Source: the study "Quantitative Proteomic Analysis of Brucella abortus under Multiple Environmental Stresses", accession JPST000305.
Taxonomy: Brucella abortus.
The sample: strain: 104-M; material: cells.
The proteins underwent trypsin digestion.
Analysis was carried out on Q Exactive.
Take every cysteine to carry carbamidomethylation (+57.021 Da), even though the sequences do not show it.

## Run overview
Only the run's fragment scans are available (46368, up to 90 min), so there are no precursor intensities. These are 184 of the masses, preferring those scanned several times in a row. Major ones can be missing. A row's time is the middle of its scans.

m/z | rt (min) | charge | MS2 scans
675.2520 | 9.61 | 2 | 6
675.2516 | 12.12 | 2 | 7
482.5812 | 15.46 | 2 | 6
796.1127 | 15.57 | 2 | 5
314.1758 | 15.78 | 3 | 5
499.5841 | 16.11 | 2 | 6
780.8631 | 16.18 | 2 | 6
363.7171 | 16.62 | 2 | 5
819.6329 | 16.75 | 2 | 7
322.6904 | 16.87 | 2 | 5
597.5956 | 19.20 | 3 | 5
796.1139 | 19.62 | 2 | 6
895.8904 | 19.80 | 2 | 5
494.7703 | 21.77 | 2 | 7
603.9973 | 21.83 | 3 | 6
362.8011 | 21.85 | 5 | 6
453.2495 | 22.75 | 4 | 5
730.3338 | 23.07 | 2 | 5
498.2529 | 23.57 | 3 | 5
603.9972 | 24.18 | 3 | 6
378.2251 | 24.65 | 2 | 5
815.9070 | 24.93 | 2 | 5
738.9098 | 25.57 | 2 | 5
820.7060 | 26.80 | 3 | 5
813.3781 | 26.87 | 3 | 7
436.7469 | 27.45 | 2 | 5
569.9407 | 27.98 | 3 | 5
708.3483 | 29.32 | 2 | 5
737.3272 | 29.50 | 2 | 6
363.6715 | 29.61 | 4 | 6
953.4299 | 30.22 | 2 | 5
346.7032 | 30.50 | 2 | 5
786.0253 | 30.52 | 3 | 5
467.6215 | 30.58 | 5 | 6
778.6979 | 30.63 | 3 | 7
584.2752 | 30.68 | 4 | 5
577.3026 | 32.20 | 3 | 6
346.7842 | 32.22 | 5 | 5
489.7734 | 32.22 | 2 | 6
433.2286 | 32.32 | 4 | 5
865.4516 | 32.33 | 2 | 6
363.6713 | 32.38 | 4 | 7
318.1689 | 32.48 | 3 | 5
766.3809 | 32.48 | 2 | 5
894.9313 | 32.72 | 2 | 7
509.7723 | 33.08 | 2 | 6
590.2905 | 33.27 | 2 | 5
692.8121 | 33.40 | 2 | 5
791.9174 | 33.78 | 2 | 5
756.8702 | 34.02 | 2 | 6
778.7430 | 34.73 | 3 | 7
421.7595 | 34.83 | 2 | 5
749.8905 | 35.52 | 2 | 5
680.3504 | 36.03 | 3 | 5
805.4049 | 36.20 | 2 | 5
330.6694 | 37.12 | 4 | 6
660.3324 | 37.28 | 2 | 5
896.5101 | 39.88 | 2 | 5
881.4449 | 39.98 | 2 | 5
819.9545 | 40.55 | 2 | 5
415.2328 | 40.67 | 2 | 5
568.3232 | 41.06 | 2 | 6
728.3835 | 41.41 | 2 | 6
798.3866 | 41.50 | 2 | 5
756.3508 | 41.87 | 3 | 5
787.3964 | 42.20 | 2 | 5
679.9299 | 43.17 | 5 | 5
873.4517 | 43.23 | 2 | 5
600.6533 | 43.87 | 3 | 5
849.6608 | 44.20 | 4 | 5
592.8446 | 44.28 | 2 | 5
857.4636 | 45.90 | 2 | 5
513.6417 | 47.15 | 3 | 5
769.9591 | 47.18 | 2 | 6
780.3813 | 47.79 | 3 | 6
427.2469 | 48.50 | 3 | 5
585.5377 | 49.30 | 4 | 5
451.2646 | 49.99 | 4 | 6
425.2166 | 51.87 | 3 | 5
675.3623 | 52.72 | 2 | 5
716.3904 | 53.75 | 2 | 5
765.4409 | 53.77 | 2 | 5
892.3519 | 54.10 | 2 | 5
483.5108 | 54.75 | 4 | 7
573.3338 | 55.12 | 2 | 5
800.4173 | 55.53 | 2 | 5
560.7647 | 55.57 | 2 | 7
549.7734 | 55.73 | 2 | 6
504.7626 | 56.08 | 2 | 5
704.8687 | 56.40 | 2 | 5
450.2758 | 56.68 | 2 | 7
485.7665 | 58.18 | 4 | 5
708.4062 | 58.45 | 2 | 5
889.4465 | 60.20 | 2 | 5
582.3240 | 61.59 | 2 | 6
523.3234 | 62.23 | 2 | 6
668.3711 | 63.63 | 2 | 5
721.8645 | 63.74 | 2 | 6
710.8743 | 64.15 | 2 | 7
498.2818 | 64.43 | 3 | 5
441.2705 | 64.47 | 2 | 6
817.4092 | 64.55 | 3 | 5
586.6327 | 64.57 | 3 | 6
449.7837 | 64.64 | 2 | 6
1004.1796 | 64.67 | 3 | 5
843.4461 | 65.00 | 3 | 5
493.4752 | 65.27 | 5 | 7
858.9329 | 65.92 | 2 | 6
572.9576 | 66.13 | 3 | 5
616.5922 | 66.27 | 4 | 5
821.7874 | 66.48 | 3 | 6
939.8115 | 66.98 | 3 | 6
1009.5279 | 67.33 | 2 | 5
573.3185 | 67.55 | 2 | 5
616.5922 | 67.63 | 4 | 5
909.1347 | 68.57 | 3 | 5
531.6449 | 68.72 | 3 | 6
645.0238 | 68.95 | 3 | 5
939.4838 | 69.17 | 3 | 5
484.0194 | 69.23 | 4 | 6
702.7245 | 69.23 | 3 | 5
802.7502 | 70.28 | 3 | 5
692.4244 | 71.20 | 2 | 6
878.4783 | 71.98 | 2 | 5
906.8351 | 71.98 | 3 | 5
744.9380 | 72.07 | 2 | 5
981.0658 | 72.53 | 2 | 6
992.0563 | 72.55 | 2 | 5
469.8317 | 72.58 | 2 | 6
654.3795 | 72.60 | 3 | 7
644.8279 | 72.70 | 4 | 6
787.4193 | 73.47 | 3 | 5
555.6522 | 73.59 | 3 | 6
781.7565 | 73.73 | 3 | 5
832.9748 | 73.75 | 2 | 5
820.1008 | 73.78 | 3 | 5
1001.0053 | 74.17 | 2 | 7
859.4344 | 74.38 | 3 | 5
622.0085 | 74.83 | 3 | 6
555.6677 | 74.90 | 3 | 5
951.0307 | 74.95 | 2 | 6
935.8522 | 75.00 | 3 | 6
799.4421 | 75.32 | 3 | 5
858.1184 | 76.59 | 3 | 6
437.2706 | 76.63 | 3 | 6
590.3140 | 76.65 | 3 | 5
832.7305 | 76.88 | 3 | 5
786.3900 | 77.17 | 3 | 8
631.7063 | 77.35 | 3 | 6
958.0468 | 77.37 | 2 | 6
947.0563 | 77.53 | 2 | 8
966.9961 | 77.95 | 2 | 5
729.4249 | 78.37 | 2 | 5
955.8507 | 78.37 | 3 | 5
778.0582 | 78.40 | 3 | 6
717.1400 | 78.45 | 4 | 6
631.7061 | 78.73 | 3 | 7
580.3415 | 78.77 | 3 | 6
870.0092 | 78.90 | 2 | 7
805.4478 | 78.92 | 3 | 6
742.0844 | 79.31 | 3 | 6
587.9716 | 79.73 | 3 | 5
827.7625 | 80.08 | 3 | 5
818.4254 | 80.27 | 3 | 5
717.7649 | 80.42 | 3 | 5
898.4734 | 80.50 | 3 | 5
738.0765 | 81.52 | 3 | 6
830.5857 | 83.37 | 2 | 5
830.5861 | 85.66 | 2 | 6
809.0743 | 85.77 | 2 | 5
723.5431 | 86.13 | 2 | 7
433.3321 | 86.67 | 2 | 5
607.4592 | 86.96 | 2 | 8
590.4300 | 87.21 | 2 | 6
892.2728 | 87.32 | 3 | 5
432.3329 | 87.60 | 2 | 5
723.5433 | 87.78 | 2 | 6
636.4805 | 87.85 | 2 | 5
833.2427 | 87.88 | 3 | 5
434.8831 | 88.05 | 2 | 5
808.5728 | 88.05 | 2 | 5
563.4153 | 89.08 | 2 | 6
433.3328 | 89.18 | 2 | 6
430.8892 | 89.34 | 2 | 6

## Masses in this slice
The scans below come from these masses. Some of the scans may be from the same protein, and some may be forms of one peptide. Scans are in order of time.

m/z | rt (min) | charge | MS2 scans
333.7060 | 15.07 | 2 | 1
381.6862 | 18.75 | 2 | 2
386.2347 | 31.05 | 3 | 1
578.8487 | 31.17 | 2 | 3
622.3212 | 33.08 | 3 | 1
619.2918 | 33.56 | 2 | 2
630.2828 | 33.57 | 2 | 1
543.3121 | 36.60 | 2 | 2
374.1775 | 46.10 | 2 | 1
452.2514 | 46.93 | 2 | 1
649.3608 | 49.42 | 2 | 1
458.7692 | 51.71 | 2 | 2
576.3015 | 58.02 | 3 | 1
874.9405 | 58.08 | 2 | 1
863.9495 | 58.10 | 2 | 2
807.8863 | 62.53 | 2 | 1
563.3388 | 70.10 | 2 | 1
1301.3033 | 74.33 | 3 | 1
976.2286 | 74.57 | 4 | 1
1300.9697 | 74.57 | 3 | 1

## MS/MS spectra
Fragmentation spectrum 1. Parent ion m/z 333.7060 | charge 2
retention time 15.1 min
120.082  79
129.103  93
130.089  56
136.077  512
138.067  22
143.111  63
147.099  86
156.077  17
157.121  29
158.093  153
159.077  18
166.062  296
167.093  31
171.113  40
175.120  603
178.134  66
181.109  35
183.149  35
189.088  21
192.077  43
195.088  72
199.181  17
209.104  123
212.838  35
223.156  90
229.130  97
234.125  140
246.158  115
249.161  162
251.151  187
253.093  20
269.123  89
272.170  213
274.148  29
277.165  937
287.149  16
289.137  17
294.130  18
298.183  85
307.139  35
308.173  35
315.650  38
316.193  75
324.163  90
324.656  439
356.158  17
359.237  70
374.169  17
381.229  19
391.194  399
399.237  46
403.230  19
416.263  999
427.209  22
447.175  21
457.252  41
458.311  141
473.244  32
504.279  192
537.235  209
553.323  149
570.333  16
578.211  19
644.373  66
Peptide call: unidentified

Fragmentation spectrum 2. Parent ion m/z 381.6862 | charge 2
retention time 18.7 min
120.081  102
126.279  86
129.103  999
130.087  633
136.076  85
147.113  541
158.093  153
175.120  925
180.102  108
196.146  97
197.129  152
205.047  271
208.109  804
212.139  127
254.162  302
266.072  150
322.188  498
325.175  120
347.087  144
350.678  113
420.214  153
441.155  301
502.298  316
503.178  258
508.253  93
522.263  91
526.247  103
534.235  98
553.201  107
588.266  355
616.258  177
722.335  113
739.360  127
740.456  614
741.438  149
Peptide call: unknown

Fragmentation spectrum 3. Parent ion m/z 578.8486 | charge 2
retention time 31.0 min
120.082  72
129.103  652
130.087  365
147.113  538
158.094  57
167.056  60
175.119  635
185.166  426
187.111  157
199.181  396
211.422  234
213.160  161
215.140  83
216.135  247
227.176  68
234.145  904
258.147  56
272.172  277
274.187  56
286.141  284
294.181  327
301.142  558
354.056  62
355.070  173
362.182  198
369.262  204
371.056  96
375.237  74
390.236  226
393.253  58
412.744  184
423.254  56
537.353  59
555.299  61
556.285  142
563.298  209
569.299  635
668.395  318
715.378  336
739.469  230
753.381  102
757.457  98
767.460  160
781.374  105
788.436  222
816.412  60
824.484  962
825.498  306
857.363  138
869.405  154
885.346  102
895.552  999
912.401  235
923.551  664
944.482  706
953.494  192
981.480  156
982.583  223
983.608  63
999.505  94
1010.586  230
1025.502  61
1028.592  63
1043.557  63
Peptide call: VLRPAMVGVSK
Confidence in the match: confident
Runners-up: none close
Peak identities:
120.082  72 <unassigned>
129.103  652 <y1-18>
130.087  365 <y1-17>
147.113  538 <y1>
158.094  57 <unassigned>
167.056  60 <unassigned>
175.119  635 <unassigned>
185.166  426 <a2>
187.111  157 <unassigned>
199.181  396 <unassigned>
211.422  234 <unassigned>
213.160  161 <b2>
215.140  83 <unassigned>
216.135  247 <y2-18>
227.176  68 <unassigned>
234.145  904 <y2>
258.147  56 <unassigned>
272.172  277 <unassigned>
274.187  56 <unassigned>
286.141  284 <unassigned>
294.181  327 <unassigned>
301.142  558 <unassigned>
354.056  62 <unassigned>
355.070  173 <unassigned>
362.182  198 <unassigned>
369.262  204 <b3>
371.056  96 <unassigned>
375.237  74 <unassigned>
390.236  226 <y4>
393.253  58 <unassigned>
412.744  184 <b8^2+>
423.254  56 <unassigned>
537.353  59 <b5>
555.299  61 <internal PAMVGV>
556.285  142 <unassigned>
563.298  209 <unassigned>
569.299  635 <unassigned>
668.395  318 <b6>
715.378  336 <unassigned>
739.469  230 <a7>
753.381  102 <unassigned>
757.457  98 <unassigned>
767.460  160 <b7>
781.374  105 <unassigned>
788.436  222 <y8>
816.412  60 <unassigned>
824.484  962 <b8>
825.498  306 <unassigned>
857.363  138 <unassigned>
869.405  154 <unassigned>
885.346  102 <unassigned>
895.552  999 <a9>
912.401  235 <unassigned>
923.551  664 <b9>
944.482  706 <unassigned>
953.494  192 <unassigned>
981.480  156 <unassigned>
982.583  223 <unassigned>
983.608  63 <unassigned>
999.505  94 <unassigned>
1010.586  230 <b10>
1025.502  61 <unassigned>
1028.592  63 <unassigned>
1043.557  63 <unassigned>

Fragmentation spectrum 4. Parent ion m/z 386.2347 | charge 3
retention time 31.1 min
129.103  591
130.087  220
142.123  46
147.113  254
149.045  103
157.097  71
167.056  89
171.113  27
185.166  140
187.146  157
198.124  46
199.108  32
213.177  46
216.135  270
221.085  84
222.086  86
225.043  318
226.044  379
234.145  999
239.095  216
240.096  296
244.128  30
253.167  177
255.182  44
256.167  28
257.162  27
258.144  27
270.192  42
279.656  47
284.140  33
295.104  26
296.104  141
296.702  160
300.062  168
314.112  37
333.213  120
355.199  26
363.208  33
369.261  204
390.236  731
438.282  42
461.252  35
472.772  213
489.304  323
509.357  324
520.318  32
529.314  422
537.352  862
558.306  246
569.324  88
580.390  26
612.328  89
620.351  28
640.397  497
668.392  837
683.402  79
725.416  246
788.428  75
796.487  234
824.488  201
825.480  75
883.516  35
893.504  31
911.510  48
Same neutral mass as scan 3, in a different charge state and at about the same time. Shared peaks include that scan's b3, b5, b6, b8, y1, y2, y4 and y8.
Peptide call: VLRPAMVGVSK
Confidence in the match: confident
Runners-up: none close
Peak identities:
129.103  591 <y1-18>
130.087  220 <y1-17>
142.123  46 <unassigned>
147.113  254 <y1>
149.045  103 <unassigned>
157.097  71 <internal VG>
167.056  89 <unassigned>
171.113  27 <unassigned>
185.166  140 <a2>
187.146  157 <unassigned>
198.124  46 <unassigned>
199.108  32 <unassigned>
213.177  46 <unassigned>
216.135  270 <y2-18>
221.085  84 <unassigned>
222.086  86 <unassigned>
225.043  318 <unassigned>
226.044  379 <unassigned>
234.145  999 <y2>
239.095  216 <unassigned>
240.096  296 <unassigned>
244.128  30 <internal GVS>
253.167  177 <unassigned>
255.182  44 <unassigned>
256.167  28 <internal VGV>
257.162  27 <unassigned>
258.144  27 <unassigned>
270.192  42 <internal LR>
279.656  47 <unassigned>
284.140  33 <unassigned>
295.104  26 <unassigned>
296.104  141 <unassigned>
296.702  160 <unassigned>
300.062  168 <unassigned>
314.112  37 <unassigned>
333.213  120 <y3>
355.199  26 <unassigned>
363.208  33 <unassigned>
369.261  204 <b3>
390.236  731 <y4>
438.282  42 <internal LRPA>
461.252  35 <unassigned>
472.772  213 <y9^2+>
489.304  323 <y5>
509.357  324 <a5>
520.318  32 <unassigned>
529.314  422 <y10^2+>
537.352  862 <b5>
558.306  246 <unassigned>
569.324  88 <unassigned>
580.390  26 <unassigned>
612.328  89 <unassigned>
620.351  28 <y6>
640.397  497 <a6>
668.392  837 <b6>
683.402  79 <unassigned>
725.416  246 <unassigned>
788.428  75 <y8>
796.487  234 <a8>
824.488  201 <b8>
825.480  75 <unassigned>
883.516  35 <unassigned>
893.504  31 <unassigned>
911.510  48 <unassigned>

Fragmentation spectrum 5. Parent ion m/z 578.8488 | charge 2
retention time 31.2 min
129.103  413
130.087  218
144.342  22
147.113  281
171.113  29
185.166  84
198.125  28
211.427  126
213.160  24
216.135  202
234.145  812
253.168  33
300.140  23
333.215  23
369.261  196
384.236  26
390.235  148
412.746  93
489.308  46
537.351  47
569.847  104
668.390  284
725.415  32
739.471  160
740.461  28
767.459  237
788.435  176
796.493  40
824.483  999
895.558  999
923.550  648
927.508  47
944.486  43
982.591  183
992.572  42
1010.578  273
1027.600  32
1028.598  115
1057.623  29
Same precursor as scan 3 and at about the same time. The peaks in common include scan 3's b8, b8^2+, b9, b10, y1, y2, y4 and y8.
Peptide call: VLRPAMVGVSK
Confidence in the match: confident
Runners-up: none close
Peak identities:
129.103  413 <y1-18>
130.087  218 <y1-17>
144.342  22 <unassigned>
147.113  281 <y1>
171.113  29 <unassigned>
185.166  84 <a2>
198.125  28 <unassigned>
211.427  126 <unassigned>
213.160  24 <b2>
216.135  202 <y2-18>
234.145  812 <y2>
253.168  33 <unassigned>
300.140  23 <internal PAM>
333.215  23 <y3>
369.261  196 <b3>
384.236  26 <b7^2+>
390.235  148 <y4>
412.746  93 <b8^2+>
489.308  46 <y5>
537.351  47 <b5>
569.847  104 <precursor-18^2+>
668.390  284 <b6>
725.415  32 <unassigned>
739.471  160 <a7>
740.461  28 <unassigned>
767.459  237 <b7>
788.435  176 <y8>
796.493  40 <a8>
824.483  999 <b8>
895.558  999 <a9>
923.550  648 <b9>
927.508  47 <y9-17>
944.486  43 <unassigned>
982.591  183 <a10>
992.572  42 <b10-18>
1010.578  273 <b10>
1027.600  32 <unassigned>
1028.598  115 <unassigned>
1057.623  29 <y10>

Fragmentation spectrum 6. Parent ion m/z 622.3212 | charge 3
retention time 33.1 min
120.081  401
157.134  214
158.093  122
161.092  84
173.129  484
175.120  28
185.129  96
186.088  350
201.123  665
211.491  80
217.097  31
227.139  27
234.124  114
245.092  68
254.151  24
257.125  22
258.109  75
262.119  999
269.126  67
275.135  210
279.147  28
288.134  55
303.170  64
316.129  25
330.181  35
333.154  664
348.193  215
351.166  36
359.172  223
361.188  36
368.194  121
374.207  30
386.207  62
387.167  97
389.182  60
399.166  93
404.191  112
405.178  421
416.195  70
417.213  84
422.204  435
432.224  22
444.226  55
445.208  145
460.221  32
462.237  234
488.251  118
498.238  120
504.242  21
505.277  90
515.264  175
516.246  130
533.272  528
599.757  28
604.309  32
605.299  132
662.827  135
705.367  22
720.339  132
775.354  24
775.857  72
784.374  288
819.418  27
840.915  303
Peptide call: AIIQDDRPHNAWTTAR
Confidence in the match: probable
Runners-up: none close
Peak identities:
120.081  401 <unassigned>
157.134  214 <a2>
158.093  122 <y1-17>
161.092  84 <unassigned>
173.129  484 <unassigned>
175.120  28 <y1>
185.129  96 <b2>
186.088  350 <unassigned>
201.123  665 <unassigned>
211.491  80 <unassigned>
217.097  31 <unassigned>
227.139  27 <unassigned>
234.124  114 <unassigned>
245.092  68 <unassigned>
254.151  24 <unassigned>
257.125  22 <unassigned>
258.109  75 <unassigned>
262.119  999 <unassigned>
269.126  67 <unassigned>
275.135  210 <unassigned>
279.147  28 <unassigned>
288.134  55 <unassigned>
303.170  64 <unassigned>
316.129  25 <unassigned>
330.181  35 <y3-17>
333.154  664 <unassigned>
348.193  215 <unassigned>
351.166  36 <unassigned>
359.172  223 <unassigned>
361.188  36 <unassigned>
368.194  121 <unassigned>
374.207  30 <unassigned>
386.207  62 <unassigned>
387.167  97 <unassigned>
389.182  60 <unassigned>
399.166  93 <unassigned>
404.191  112 <unassigned>
405.178  421 <unassigned>
416.195  70 <unassigned>
417.213  84 <unassigned>
422.204  435 <unassigned>
432.224  22 <unassigned>
444.226  55 <unassigned>
445.208  145 <unassigned>
460.221  32 <unassigned>
462.237  234 <unassigned>
488.251  118 <unassigned>
498.238  120 <unassigned>
504.242  21 <unassigned>
505.277  90 <unassigned>
515.264  175 <b9-17^2+>
516.246  130 <unassigned>
533.272  528 <unassigned>
599.757  28 <unassigned>
604.309  32 <unassigned>
605.299  132 <unassigned>
662.827  135 <y11^2+>
705.367  22 <y6>
720.339  132 <y12^2+>
775.354  24 <unassigned>
775.857  72 <y13-17^2+>
784.374  288 <y13^2+>
819.418  27 <y7>
840.915  303 <y14^2+>

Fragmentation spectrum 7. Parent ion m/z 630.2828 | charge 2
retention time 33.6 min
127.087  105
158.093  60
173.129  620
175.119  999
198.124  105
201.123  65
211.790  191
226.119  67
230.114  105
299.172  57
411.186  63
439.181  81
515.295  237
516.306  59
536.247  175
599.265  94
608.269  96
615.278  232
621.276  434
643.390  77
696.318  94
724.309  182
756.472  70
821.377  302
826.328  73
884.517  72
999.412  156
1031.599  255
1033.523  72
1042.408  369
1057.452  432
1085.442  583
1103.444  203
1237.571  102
Peptide call: not identified

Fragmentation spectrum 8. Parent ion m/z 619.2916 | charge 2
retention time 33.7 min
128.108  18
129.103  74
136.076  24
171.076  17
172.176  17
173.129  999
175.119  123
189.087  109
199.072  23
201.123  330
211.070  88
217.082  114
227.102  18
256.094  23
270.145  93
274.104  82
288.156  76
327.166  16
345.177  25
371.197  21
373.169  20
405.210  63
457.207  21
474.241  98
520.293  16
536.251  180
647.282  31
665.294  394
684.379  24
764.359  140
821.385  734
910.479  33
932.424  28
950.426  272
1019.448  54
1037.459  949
Peptide call: SLSEGVEMTER
Confidence in the match: confident
Runners-up: none close
Peak identities:
128.108  18 <unassigned>
129.103  74 <unassigned>
136.076  24 <unassigned>
171.076  17 <unassigned>
172.176  17 <unassigned>
173.129  999 <a2>
175.119  123 <y1>
189.087  109 <internal SE-28>
199.072  23 <internal SE-18>
201.123  330 <b2>
211.070  88 <unassigned>
217.082  114 <internal SE>
227.102  18 <unassigned>
256.094  23 <internal SEG-18>
270.145  93 <b3-18>
274.104  82 <internal SEG>
288.156  76 <b3>
327.166  16 <unassigned>
345.177  25 <unassigned>
371.197  21 <unassigned>
373.169  20 <unassigned>
405.210  63 <y3>
457.207  21 <unassigned>
474.241  98 <unassigned>
520.293  16 <unassigned>
536.251  180 <y4>
647.282  31 <y5-18>
665.294  394 <y5>
684.379  24 <unassigned>
764.359  140 <y6>
821.385  734 <y7>
910.479  33 <unassigned>
932.424  28 <y8-18>
950.426  272 <y8>
1019.448  54 <y9-18>
1037.459  949 <y9>

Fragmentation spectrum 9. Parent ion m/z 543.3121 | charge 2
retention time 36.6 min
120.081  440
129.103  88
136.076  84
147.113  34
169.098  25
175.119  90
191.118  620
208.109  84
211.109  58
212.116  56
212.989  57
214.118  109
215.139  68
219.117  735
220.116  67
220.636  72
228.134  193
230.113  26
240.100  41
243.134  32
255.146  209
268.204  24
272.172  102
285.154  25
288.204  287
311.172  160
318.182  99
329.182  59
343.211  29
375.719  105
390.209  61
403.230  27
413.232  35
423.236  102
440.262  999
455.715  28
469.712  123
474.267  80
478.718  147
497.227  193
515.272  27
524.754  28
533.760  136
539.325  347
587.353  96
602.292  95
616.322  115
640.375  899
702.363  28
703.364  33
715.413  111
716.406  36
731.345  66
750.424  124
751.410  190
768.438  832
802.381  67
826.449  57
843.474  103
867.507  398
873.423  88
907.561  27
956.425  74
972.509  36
Peptide call: AFVQTVPAPR
Confidence in the match: confident
Runners-up: none close
Peak identities:
120.081  440 <imm. F>
129.103  88 <unassigned>
136.076  84 <unassigned>
147.113  34 <unassigned>
169.098  25 <internal PA>
175.119  90 <y1>
191.118  620 <a2>
208.109  84 <unassigned>
211.109  58 <unassigned>
212.116  56 <unassigned>
212.989  57 <unassigned>
214.118  109 <unassigned>
215.139  68 <unassigned>
219.117  735 <unassigned>
220.116  67 <unassigned>
220.636  72 <unassigned>
228.134  193 <internal VQ>
230.113  26 <internal QT>
240.100  41 <unassigned>
243.134  32 <unassigned>
255.146  209 <y2-17>
268.204  24 <unassigned>
272.172  102 <y2>
285.154  25 <unassigned>
288.204  287 <unassigned>
311.172  160 <internal VQT-18>
318.182  99 <b3>
329.182  59 <internal VQT>
343.211  29 <y3>
375.719  105 <y7-18^2+>
390.209  61 <unassigned>
403.230  27 <unassigned>
413.232  35 <unassigned>
423.236  102 <y4-17>
440.262  999 <y4>
455.715  28 <unassigned>
469.712  123 <unassigned>
474.267  80 <unassigned>
478.718  147 <unassigned>
497.227  193 <unassigned>
515.272  27 <unassigned>
524.754  28 <unassigned>
533.760  136 <unassigned>
539.325  347 <unassigned>
587.353  96 <unassigned>
602.292  95 <unassigned>
616.322  115 <unassigned>
640.375  899 <y6>
702.363  28 <unassigned>
703.364  33 <unassigned>
715.413  111 <unassigned>
716.406  36 <unassigned>
731.345  66 <unassigned>
750.424  124 <y7-18>
751.410  190 <y7-17>
768.438  832 <y7>
802.381  67 <unassigned>
826.449  57 <unassigned>
843.474  103 <unassigned>
867.507  398 <y8>
873.423  88 <unassigned>
907.561  27 <unassigned>
956.425  74 <unassigned>
972.509  36 <unassigned>
Probable second peptide in the scan: VNAADTPWGR/2 at m/z 543.77, with 214.118 (b2); 285.154 (b3); 515.272 (y4); 616.322 (y5); 731.345 (y6); 802.381 (y7); 873.423 (y8)

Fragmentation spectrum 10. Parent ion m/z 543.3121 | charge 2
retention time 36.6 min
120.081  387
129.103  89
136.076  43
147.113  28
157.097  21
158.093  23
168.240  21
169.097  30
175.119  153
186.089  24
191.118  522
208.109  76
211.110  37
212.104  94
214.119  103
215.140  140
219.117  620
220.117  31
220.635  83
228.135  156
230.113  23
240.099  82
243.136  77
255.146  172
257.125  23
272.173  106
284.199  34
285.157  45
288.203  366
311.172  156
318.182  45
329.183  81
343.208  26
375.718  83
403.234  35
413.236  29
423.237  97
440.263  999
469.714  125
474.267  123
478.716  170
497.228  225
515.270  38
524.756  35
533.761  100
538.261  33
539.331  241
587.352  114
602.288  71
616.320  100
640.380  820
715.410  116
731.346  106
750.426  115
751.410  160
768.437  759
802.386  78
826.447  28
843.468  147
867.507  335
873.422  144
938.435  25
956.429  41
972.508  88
Same precursor as scan 9 and at about the same time. The peaks in common include scan 9's b3, y1, y2, y3, y4, y6, y7 and y8.
Peptide call: AFVQTVPAPR
Confidence in the match: confident
Runners-up: none close
Peak identities:
120.081  387 <imm. F>
129.103  89 <unassigned>
136.076  43 <unassigned>
147.113  28 <unassigned>
157.097  21 <unassigned>
158.093  23 <y1-17>
168.240  21 <unassigned>
169.097  30 <internal PA>
175.119  153 <y1>
186.089  24 <unassigned>
191.118  522 <a2>
208.109  76 <unassigned>
211.110  37 <unassigned>
212.104  94 <internal QT-18>
214.119  103 <unassigned>
215.140  140 <unassigned>
219.117  620 <unassigned>
220.117  31 <unassigned>
220.635  83 <unassigned>
228.135  156 <internal VQ>
230.113  23 <internal QT>
240.099  82 <unassigned>
243.136  77 <unassigned>
255.146  172 <y2-17>
257.125  23 <unassigned>
272.173  106 <y2>
284.199  34 <unassigned>
285.157  45 <unassigned>
288.203  366 <unassigned>
311.172  156 <internal VQT-18>
318.182  45 <b3>
329.183  81 <internal VQT>
343.208  26 <y3>
375.718  83 <y7-18^2+>
403.234  35 <unassigned>
413.236  29 <unassigned>
423.237  97 <y4-17>
440.263  999 <y4>
469.714  125 <unassigned>
474.267  123 <unassigned>
478.716  170 <unassigned>
497.228  225 <unassigned>
515.270  38 <unassigned>
524.756  35 <unassigned>
533.761  100 <unassigned>
538.261  33 <unassigned>
539.331  241 <y5>
587.352  114 <unassigned>
602.288  71 <unassigned>
616.320  100 <unassigned>
640.380  820 <y6>
715.410  116 <unassigned>
731.346  106 <unassigned>
750.426  115 <y7-18>
751.410  160 <y7-17>
768.437  759 <y7>
802.386  78 <unassigned>
826.447  28 <unassigned>
843.468  147 <unassigned>
867.507  335 <y8>
873.422  144 <unassigned>
938.435  25 <unassigned>
956.429  41 <unassigned>
972.508  88 <unassigned>
Probable second peptide in the scan: VNAADTPWGR/2 at m/z 543.77, with 214.119 (b2); 285.157 (b3); 515.270 (y4); 616.320 (y5); 731.346 (y6); 802.386 (y7); 873.422 (y8)

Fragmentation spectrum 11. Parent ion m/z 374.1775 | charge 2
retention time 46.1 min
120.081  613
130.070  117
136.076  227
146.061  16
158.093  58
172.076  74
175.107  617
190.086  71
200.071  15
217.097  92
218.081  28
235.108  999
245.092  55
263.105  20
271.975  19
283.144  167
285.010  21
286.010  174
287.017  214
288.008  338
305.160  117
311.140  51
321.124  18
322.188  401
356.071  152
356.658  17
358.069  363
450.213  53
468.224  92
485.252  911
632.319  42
Peptide call: unknown

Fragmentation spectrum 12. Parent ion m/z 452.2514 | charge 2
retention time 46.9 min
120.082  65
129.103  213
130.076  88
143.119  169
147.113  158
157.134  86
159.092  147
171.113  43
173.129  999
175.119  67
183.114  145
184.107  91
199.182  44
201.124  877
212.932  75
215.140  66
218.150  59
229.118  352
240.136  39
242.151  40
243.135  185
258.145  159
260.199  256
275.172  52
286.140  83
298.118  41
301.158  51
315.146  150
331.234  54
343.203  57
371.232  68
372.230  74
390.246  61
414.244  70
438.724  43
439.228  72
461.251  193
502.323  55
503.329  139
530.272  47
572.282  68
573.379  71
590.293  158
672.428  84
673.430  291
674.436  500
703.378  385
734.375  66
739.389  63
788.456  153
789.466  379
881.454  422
Peptide call: SLLEWQK
Confidence in the match: probable
Runners-up: none close
Peak identities:
120.082  65 <unassigned>
129.103  213 <y1-18>
130.076  88 <unassigned>
143.119  169 <unassigned>
147.113  158 <y1>
157.134  86 <unassigned>
159.092  147 <imm. W>
171.113  43 <unassigned>
173.129  999 <a2>
175.119  67 <unassigned>
183.114  145 <b2-18>
184.107  91 <unassigned>
199.182  44 <unassigned>
201.124  877 <b2>
212.932  75 <unassigned>
215.140  66 <internal LE-28>
218.150  59 <unassigned>
229.118  352 <unassigned>
240.136  39 <unassigned>
242.151  40 <unassigned>
243.135  185 <internal LE>
258.145  159 <y2-17>
260.199  256 <unassigned>
275.172  52 <y2>
286.140  83 <unassigned>
298.118  41 <unassigned>
301.158  51 <unassigned>
315.146  150 <internal WQ>
331.234  54 <unassigned>
343.203  57 <unassigned>
371.232  68 <unassigned>
372.230  74 <unassigned>
390.246  61 <unassigned>
414.244  70 <unassigned>
438.724  43 <unassigned>
439.228  72 <unassigned>
461.251  193 <y3>
502.323  55 <unassigned>
503.329  139 <unassigned>
530.272  47 <unassigned>
572.282  68 <y4-18>
573.379  71 <unassigned>
590.293  158 <y4>
672.428  84 <unassigned>
673.430  291 <unassigned>
674.436  500 <unassigned>
703.378  385 <y5>
734.375  66 <unassigned>
739.389  63 <unassigned>
788.456  153 <unassigned>
789.466  379 <unassigned>
881.454  422 <unassigned>

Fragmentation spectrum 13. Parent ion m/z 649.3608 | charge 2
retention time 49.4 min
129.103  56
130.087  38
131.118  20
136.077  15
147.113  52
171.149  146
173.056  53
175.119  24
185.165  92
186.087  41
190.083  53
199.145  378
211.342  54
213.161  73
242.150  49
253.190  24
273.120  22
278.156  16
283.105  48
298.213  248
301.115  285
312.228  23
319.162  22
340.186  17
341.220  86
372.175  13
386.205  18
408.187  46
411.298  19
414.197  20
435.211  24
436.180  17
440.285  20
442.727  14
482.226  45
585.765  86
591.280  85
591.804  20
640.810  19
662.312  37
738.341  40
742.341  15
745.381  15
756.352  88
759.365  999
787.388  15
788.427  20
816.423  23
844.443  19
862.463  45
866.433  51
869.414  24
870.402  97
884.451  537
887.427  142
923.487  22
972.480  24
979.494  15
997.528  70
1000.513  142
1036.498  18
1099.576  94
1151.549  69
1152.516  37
Peptide call: VVVLQPAPMMGR
Confidence in the match: confident
Runners-up: none close
Peak identities:
129.103  56 <unassigned>
130.087  38 <unassigned>
131.118  20 <unassigned>
136.077  15 <unassigned>
147.113  52 <unassigned>
171.149  146 <a2>
173.056  53 <unassigned>
175.119  24 <y1>
185.165  92 <internal VL-28>
186.087  41 <unassigned>
190.083  53 <unassigned>
199.145  378 <b2>
211.342  54 <unassigned>
213.161  73 <internal VL>
242.150  49 <internal LQ>
253.190  24 <unassigned>
273.120  22 <unassigned>
278.156  16 <unassigned>
283.105  48 <unassigned>
298.213  248 <b3>
301.115  285 <unassigned>
312.228  23 <internal VVL>
319.162  22 <unassigned>
340.186  17 <unassigned>
341.220  86 <internal VLQ>
372.175  13 <unassigned>
386.205  18 <unassigned>
408.187  46 <unassigned>
411.298  19 <b4>
414.197  20 <unassigned>
435.211  24 <unassigned>
436.180  17 <unassigned>
440.285  20 <internal VVLQ>
442.727  14 <unassigned>
482.226  45 <unassigned>
585.765  86 <unassigned>
591.280  85 <y5>
591.804  20 <unassigned>
640.810  19 <unassigned>
662.312  37 <y6>
738.341  40 <unassigned>
742.341  15 <y7-17>
745.381  15 <unassigned>
756.352  88 <unassigned>
759.365  999 <y7>
787.388  15 <unassigned>
788.427  20 <unassigned>
816.423  23 <unassigned>
844.443  19 <unassigned>
862.463  45 <unassigned>
866.433  51 <unassigned>
869.414  24 <unassigned>
870.402  97 <y8-17>
884.451  537 <unassigned>
887.427  142 <y8>
923.487  22 <unassigned>
972.480  24 <unassigned>
979.494  15 <unassigned>
997.528  70 <unassigned>
1000.513  142 <y9>
1036.498  18 <unassigned>
1099.576  94 <y10>
1151.549  69 <unassigned>
1152.516  37 <unassigned>

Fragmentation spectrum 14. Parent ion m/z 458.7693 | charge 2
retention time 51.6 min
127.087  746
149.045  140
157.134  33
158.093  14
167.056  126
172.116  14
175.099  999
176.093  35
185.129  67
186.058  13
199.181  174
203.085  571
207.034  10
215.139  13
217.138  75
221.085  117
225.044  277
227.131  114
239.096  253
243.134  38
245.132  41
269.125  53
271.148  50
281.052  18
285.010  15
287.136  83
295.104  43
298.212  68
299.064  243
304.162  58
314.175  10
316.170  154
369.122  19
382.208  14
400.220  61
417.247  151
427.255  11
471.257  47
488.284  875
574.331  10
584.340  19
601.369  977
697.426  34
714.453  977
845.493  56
Peptide call: AMLLALER
Confidence in the match: confident
Runners-up: none close
Peak identities:
127.087  746 <unassigned>
149.045  140 <unassigned>
157.134  33 <internal LA-28>
158.093  14 <y1-17>
167.056  126 <unassigned>
172.116  14 <unassigned>
175.099  999 <unassigned>
176.093  35 <unassigned>
185.129  67 <internal LA>
186.058  13 <unassigned>
199.181  174 <unassigned>
203.085  571 <b2>
207.034  10 <unassigned>
215.139  13 <internal LE-28>
217.138  75 <internal ML-28>
221.085  117 <unassigned>
225.044  277 <unassigned>
227.131  114 <unassigned>
239.096  253 <unassigned>
243.134  38 <internal LE>
245.132  41 <internal ML>
269.125  53 <unassigned>
271.148  50 <unassigned>
281.052  18 <unassigned>
285.010  15 <unassigned>
287.136  83 <y2-17>
295.104  43 <unassigned>
298.212  68 <internal LLA>
299.064  243 <unassigned>
304.162  58 <y2>
314.175  10 <internal ALE>
316.170  154 <b3>
369.122  19 <unassigned>
382.208  14 <unassigned>
400.220  61 <y3-17>
417.247  151 <y3>
427.255  11 <internal LALE>
471.257  47 <y4-17>
488.284  875 <y4>
574.331  10 <unassigned>
584.340  19 <y5-17>
601.369  977 <y5>
697.426  34 <y6-17>
714.453  977 <y6>
845.493  56 <y7>

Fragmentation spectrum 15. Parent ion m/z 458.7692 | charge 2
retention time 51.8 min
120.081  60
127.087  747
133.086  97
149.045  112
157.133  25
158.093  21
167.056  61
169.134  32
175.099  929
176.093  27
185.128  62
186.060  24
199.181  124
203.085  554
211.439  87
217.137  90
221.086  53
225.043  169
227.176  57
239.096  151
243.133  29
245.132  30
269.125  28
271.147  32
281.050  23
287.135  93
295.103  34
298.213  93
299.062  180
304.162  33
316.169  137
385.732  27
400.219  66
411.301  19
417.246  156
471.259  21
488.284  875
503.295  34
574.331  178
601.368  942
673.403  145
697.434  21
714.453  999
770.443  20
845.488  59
Same precursor as scan 14 and at about the same time. Shared peaks include that scan's b2, b3, y2, y3, y4, y5, y6 and y7.
Peptide call: AMLLALER
Confidence in the match: confident
Runners-up: none close
Peak identities:
120.081  60 <unassigned>
127.087  747 <unassigned>
133.086  97 <unassigned>
149.045  112 <unassigned>
157.133  25 <internal LA-28>
158.093  21 <y1-17>
167.056  61 <unassigned>
169.134  32 <unassigned>
175.099  929 <unassigned>
176.093  27 <unassigned>
185.128  62 <internal LA>
186.060  24 <unassigned>
199.181  124 <internal LL-28>
203.085  554 <b2>
211.439  87 <unassigned>
217.137  90 <internal ML-28>
221.086  53 <unassigned>
225.043  169 <unassigned>
227.176  57 <internal LL>
239.096  151 <unassigned>
243.133  29 <internal LE>
245.132  30 <internal ML>
269.125  28 <unassigned>
271.147  32 <unassigned>
281.050  23 <unassigned>
287.135  93 <y2-17>
295.103  34 <unassigned>
298.213  93 <internal LLA>
299.062  180 <unassigned>
304.162  33 <y2>
316.169  137 <b3>
385.732  27 <unassigned>
400.219  66 <y3-17>
411.301  19 <unassigned>
417.246  156 <y3>
471.259  21 <y4-17>
488.284  875 <y4>
503.295  34 <unassigned>
574.331  178 <unassigned>
601.368  942 <y5>
673.403  145 <unassigned>
697.434  21 <unassigned>
714.453  999 <y6>
770.443  20 <unassigned>
845.488  59 <y7>

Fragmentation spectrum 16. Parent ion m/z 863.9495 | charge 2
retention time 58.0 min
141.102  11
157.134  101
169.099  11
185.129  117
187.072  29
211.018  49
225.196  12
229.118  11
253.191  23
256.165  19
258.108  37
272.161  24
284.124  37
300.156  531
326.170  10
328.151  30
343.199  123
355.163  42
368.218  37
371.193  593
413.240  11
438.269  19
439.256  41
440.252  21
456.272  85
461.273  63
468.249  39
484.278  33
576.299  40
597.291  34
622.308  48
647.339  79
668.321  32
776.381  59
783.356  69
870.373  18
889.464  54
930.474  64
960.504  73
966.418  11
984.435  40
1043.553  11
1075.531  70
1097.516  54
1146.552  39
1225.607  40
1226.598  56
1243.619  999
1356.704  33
Peptide call: ALDAIPADALEADSNLK
Confidence in the match: confident
Runners-up: none close
Peak identities:
141.102  11 <internal PA-28>
157.134  101 <a2>
169.099  11 <internal PA>
185.129  117 <b2>
187.072  29 <internal DA>
211.018  49 <unassigned>
225.196  12 <unassigned>
229.118  11 <internal LD>
253.191  23 <unassigned>
256.165  19 <unassigned>
258.108  37 <internal ADA>
272.161  24 <a3>
284.124  37 <internal PAD>
300.156  531 <b3>
326.170  10 <unassigned>
328.151  30 <unassigned>
343.199  123 <a4>
355.163  42 <internal PADA>
368.218  37 <unassigned>
371.193  593 <b4>
413.240  11 <internal LDAI>
438.269  19 <unassigned>
439.256  41 <unassigned>
440.252  21 <unassigned>
456.272  85 <unassigned>
461.273  63 <y4>
468.249  39 <internal PADAL>
484.278  33 <b5>
576.299  40 <y5>
597.291  34 <internal PADALE>
622.308  48 <y12^2+>
647.339  79 <y6>
668.321  32 <unassigned>
776.381  59 <y7>
783.356  69 <unassigned>
870.373  18 <unassigned>
889.464  54 <y8>
930.474  64 <unassigned>
960.504  73 <y9>
966.418  11 <unassigned>
984.435  40 <unassigned>
1043.553  11 <unassigned>
1075.531  70 <y10>
1097.516  54 <unassigned>
1146.552  39 <unassigned>
1225.607  40 <y12-18>
1226.598  56 <y12-17>
1243.619  999 <y12>
1356.704  33 <y13>

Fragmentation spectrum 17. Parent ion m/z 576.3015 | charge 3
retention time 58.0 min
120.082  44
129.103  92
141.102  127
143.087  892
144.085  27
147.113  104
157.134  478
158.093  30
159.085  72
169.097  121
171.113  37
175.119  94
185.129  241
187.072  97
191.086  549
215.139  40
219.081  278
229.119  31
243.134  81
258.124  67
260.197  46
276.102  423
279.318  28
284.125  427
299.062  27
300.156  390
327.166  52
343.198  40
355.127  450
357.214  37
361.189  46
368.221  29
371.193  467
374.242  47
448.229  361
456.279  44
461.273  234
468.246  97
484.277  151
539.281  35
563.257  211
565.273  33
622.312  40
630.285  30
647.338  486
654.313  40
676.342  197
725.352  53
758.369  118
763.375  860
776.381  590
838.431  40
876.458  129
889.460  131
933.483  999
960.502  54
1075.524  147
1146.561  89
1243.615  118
The same neutral mass as scan 16, in a different charge state and at about the same time. The peaks in common include that scan's y4, y6, y7, y8, y9, y10, y12 and y12^2+.
Peptide call: ALDAIPADALEADSNLK
Confidence in the match: confident
Runners-up: none close
Peak identities:
120.082  44 <unassigned>
129.103  92 <y1-18>
141.102  127 <internal PA-28>
143.087  892 <unassigned>
144.085  27 <unassigned>
147.113  104 <y1>
157.134  478 <a2>
158.093  30 <unassigned>
159.085  72 <unassigned>
169.097  121 <internal PA>
171.113  37 <unassigned>
175.119  94 <unassigned>
185.129  241 <b2>
187.072  97 <internal DA>
191.086  549 <unassigned>
215.139  40 <internal LE-28>
219.081  278 <unassigned>
229.119  31 <internal LD>
243.134  81 <internal LE>
258.124  67 <unassigned>
260.197  46 <y2>
276.102  423 <unassigned>
279.318  28 <unassigned>
284.125  427 <internal PAD>
299.062  27 <unassigned>
300.156  390 <b3>
327.166  52 <unassigned>
343.198  40 <a4>
355.127  450 <unassigned>
357.214  37 <y3-17>
361.189  46 <unassigned>
368.221  29 <unassigned>
371.193  467 <b4>
374.242  47 <y3>
448.229  361 <unassigned>
456.279  44 <a5>
461.273  234 <y4>
468.246  97 <internal PADAL>
484.277  151 <b5>
539.281  35 <unassigned>
563.257  211 <unassigned>
565.273  33 <y11-17^2+>
622.312  40 <y12^2+>
630.285  30 <unassigned>
647.338  486 <y6>
654.313  40 <unassigned>
676.342  197 <unassigned>
725.352  53 <unassigned>
758.369  118 <y7-18>
763.375  860 <y15-17^2+>
776.381  590 <y7>
838.431  40 <b9>
876.458  129 <unassigned>
889.460  131 <y8>
933.483  999 <unassigned>
960.502  54 <y9>
1075.524  147 <y10>
1146.561  89 <y11>
1243.615  118 <y12>
Probable second peptide in the scan: SMGLSLDWSR/2 at m/z 576.28, with 175.119 (y1); 219.081 (b2); 276.102 (b3); 448.229 (y3); 563.257 (y4); 676.342 (y5); 876.458 (y7); 933.483 (y8)

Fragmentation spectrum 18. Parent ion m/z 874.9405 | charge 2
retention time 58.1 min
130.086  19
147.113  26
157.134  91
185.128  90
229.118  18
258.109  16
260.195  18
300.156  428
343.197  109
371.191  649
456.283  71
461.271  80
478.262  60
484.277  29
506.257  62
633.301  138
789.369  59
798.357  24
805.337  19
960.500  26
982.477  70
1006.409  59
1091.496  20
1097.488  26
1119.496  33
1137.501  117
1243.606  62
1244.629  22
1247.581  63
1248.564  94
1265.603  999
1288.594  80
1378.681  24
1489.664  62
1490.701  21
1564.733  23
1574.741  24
Against scan 16, the neutral mass is about 21.98 Da heavier. The peaks in common include that scan's b2, b3, b4, b5 and y4. Shifted by that mass, divided by the ion's charge: that scan's y7 to 798.357, y9 to 982.477, y10 to 1097.488, y12 to 1265.603, y12^2+ to 633.301.
Peptide call: ALDAIPADALEADSNLK, carrying a sodium ion in place of a proton (+21.982 Da) at an undetermined site
Confidence in the match: probable
Runners-up: none close
Peak identities:
130.086  19 <y1-17>
147.113  26 <y1>
157.134  91 <a2>
185.128  90 <b2>
229.118  18 <internal LD>
258.109  16 <internal ADA>
260.195  18 <y2>
300.156  428 <b3>
343.197  109 <a4>
371.191  649 <b4>
456.283  71 <a5>
461.271  80 <y4>
478.262  60 <unassigned>
484.277  29 <b5>
506.257  62 <unassigned>
633.301  138 <y12^2+>
789.369  59 <unassigned>
798.357  24 <y7>
805.337  19 <unassigned>
960.500  26 <unassigned>
982.477  70 <y9>
1006.409  59 <unassigned>
1091.496  20 <unassigned>
1097.488  26 <y10>
1119.496  33 <unassigned>
1137.501  117 <unassigned>
1243.606  62 <unassigned>
1244.629  22 <unassigned>
1247.581  63 <y12-18>
1248.564  94 <y12-17>
1265.603  999 <y12>
1288.594  80 <b13>
1378.681  24 <y13>
1489.664  62 <b15>
1490.701  21 <unassigned>
1564.733  23 <y15>
1574.741  24 <unassigned>

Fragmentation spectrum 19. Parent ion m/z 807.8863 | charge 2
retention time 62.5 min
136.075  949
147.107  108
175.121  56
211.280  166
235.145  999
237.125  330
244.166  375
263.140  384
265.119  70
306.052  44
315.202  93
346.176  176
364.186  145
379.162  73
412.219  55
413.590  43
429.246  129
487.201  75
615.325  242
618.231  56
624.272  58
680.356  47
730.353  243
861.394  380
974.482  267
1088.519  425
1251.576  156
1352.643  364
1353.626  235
Peptide call: YVTYNLMDWNAPK
Confidence in the match: confident
Runners-up: none close
Peak identities:
136.075  949 <imm. Y>
147.107  108 <unassigned>
175.121  56 <unassigned>
211.280  166 <unassigned>
235.145  999 <a2>
237.125  330 <internal TY-28>
244.166  375 <y2>
263.140  384 <b2>
265.119  70 <internal TY>
306.052  44 <unassigned>
315.202  93 <y3>
346.176  176 <b3-18>
364.186  145 <b3>
379.162  73 <internal TYN>
412.219  55 <y4-17>
413.590  43 <unassigned>
429.246  129 <y4>
487.201  75 <unassigned>
615.325  242 <y5>
618.231  56 <unassigned>
624.272  58 <b5-17>
680.356  47 <unassigned>
730.353  243 <y6>
861.394  380 <y7>
974.482  267 <y8>
1088.519  425 <y9>
1251.576  156 <y10>
1352.643  364 <y11>
1353.626  235 <unassigned>

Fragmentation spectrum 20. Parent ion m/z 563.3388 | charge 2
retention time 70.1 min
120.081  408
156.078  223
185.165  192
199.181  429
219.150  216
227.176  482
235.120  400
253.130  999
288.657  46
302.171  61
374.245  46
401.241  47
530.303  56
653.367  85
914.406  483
Peptide call: LLFVTSLVPH
Confidence in the match: confident
Runners-up: none close
Peak identities:
120.081  408 <imm. F>
156.078  223 <y1>
185.165  192 <unassigned>
199.181  429 <a2>
219.150  216 <unassigned>
227.176  482 <b2>
235.120  400 <y2-18>
253.130  999 <y2>
288.657  46 <unassigned>
302.171  61 <internal TSL>
374.245  46 <b3>
401.241  47 <internal VTSL>
530.303  56 <unassigned>
653.367  85 <y6>
914.406  483 <unassigned>

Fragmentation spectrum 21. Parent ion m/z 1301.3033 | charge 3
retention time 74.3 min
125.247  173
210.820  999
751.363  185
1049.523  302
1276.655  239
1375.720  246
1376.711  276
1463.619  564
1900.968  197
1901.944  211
Peptide call: FDPNFHQAMFEVPNPDLPNNTVVQVVQAGYAIGDR via the M+2 peak
Confidence in the match: possible
Runners-up: none close
Peak identities:
125.247  173 <unassigned>
210.820  999 <unassigned>
751.363  185 <y7>
1049.523  302 <y10>
1276.655  239 <y12>
1375.720  246 <y13>
1376.711  276 <unassigned>
1463.619  564 <b12>
1900.968  197 <y18>
1901.944  211 <unassigned>

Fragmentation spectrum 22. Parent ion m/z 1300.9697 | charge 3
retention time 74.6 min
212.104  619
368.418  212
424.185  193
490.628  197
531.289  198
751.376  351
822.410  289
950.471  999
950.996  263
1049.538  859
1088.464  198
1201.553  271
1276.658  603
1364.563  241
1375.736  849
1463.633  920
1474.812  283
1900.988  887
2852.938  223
Peptide call: FDPNFHQAMFEVPNPDLPNNTVVQVVQAGYAIGDR via the M+1 peak
Confidence in the match: probable
Runners-up: none close
Peak identities:
212.104  619 <internal PN>
368.418  212 <unassigned>
424.185  193 <internal PNPD>
490.628  197 <unassigned>
531.289  198 <y5>
751.376  351 <y7>
822.410  289 <y8>
950.471  999 <y9>
950.996  263 <y18^2+>
1049.538  859 <y10>
1088.464  198 <b9>
1201.553  271 <unassigned>
1276.658  603 <y12>
1364.563  241 <b11>
1375.736  849 <y13>
1463.633  920 <b12>
1474.812  283 <y14>
1900.988  887 <y18>
2852.938  223 <unassigned>

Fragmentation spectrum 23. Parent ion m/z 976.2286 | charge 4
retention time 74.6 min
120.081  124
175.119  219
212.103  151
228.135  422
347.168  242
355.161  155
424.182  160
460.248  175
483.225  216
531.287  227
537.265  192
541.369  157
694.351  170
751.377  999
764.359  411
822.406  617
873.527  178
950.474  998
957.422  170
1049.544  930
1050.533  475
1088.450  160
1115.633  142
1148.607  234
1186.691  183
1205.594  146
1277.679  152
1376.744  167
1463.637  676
Peptide call: FDPNFHQAMFEVPNPDLPNNTVVQVVQAGYAIGDR via the M+2 peak
Confidence in the match: likely
Runners-up: FDPNFHQAMFEVPNPDLPNN[+0.9840]TVVQVVQAGYAIGDR via the M+1 peak - unlikely
A deamidated peptide is hard to tell from a heavier isotope of the unmodified one.
Peak identities for the first candidate:
120.081  124 <imm. F>
175.119  219 <y1>
212.103  151 <internal PN>
228.135  422 <internal VQ>
347.168  242 <y3>
355.161  155 <unassigned>
424.182  160 <internal PNPD>
460.248  175 <y4>
483.225  216 <unassigned>
531.287  227 <y5>
537.265  192 <internal PNPDL>
541.369  157 <unassigned>
694.351  170 <y6>
751.377  999 <y7>
764.359  411 <unassigned>
822.406  617 <y8>
873.527  178 <unassigned>
950.474  998 <y9>
957.422  170 <b8>
1049.544  930 <y10>
1050.533  475 <unassigned>
1088.450  160 <b9>
1115.633  142 <unassigned>
1148.607  234 <y11>
1186.691  183 <unassigned>
1205.594  146 <unassigned>
1277.679  152 <unassigned>
1376.744  167 <unassigned>
1463.637  676 <b12>

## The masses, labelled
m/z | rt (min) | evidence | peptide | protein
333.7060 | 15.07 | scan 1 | unknown | -
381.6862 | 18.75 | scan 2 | unknown | -
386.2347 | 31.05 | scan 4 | VLRPAMVGVSK | grpE
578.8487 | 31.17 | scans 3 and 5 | VLRPAMVGVSK | grpE
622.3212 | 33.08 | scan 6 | AIIQDDRPHNAWTTAR | DUF218 domain-containing protein (Q57FR5)
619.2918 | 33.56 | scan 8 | SLSEGVEMTER | grpE
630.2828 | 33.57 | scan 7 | unknown | -
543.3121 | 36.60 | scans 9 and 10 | AFVQTVPAPR | DUF218 domain-containing protein (Q57FR5)
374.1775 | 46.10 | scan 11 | unknown | -
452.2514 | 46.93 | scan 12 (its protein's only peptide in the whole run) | SLLEWQK | miaA (rests on one peptide)
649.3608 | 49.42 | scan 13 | VVVLQPAPMMGR | DUF218 domain-containing protein (Q57FR5)
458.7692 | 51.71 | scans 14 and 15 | AMLLALER | grpE
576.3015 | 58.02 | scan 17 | ALDAIPADALEADSNLK | grpE
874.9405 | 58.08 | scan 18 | ALDAIPADALEADSNLK plus a sodium ion in place of a proton (+21.982 Da), site not determined | grpE
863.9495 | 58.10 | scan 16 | ALDAIPADALEADSNLK | grpE
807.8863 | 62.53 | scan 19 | YVTYNLMDWNAPK | DUF218 domain-containing protein (Q57FR5)
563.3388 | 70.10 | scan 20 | LLFVTSLVPH | Glycosyl transferase (Q579Y0)
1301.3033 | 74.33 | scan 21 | FDPNFHQAMFEVPNPDLPNNTVVQVVQAGYAIGDR via the M+2 peak (uncertain) | grpE, if the peptide is right
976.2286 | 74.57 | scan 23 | FDPNFHQAMFEVPNPDLPNNTVVQVVQAGYAIGDR via the M+2 peak (uncertain) | grpE, if the peptide is right
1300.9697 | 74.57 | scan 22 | FDPNFHQAMFEVPNPDLPNNTVVQVVQAGYAIGDR via the M+1 peak | grpE

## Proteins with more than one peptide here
- Scans 3, 4, 5, 8, 14, 15, 16, 17, 18 and 22: 5 peptides of Protein GrpE (grpE, Q57FK5). These scans cover residues 115-150 and 163-208 of its 226 residues. Scans 21 and 23 may belong here too.
- Scans 6, 9, 10, 13 and 19: 4 peptides of DUF218 domain-containing protein (BruAb1_0103, Q57FR5). These scans cover residues 157-172, 186-197 and 247-269 of its 272 residues.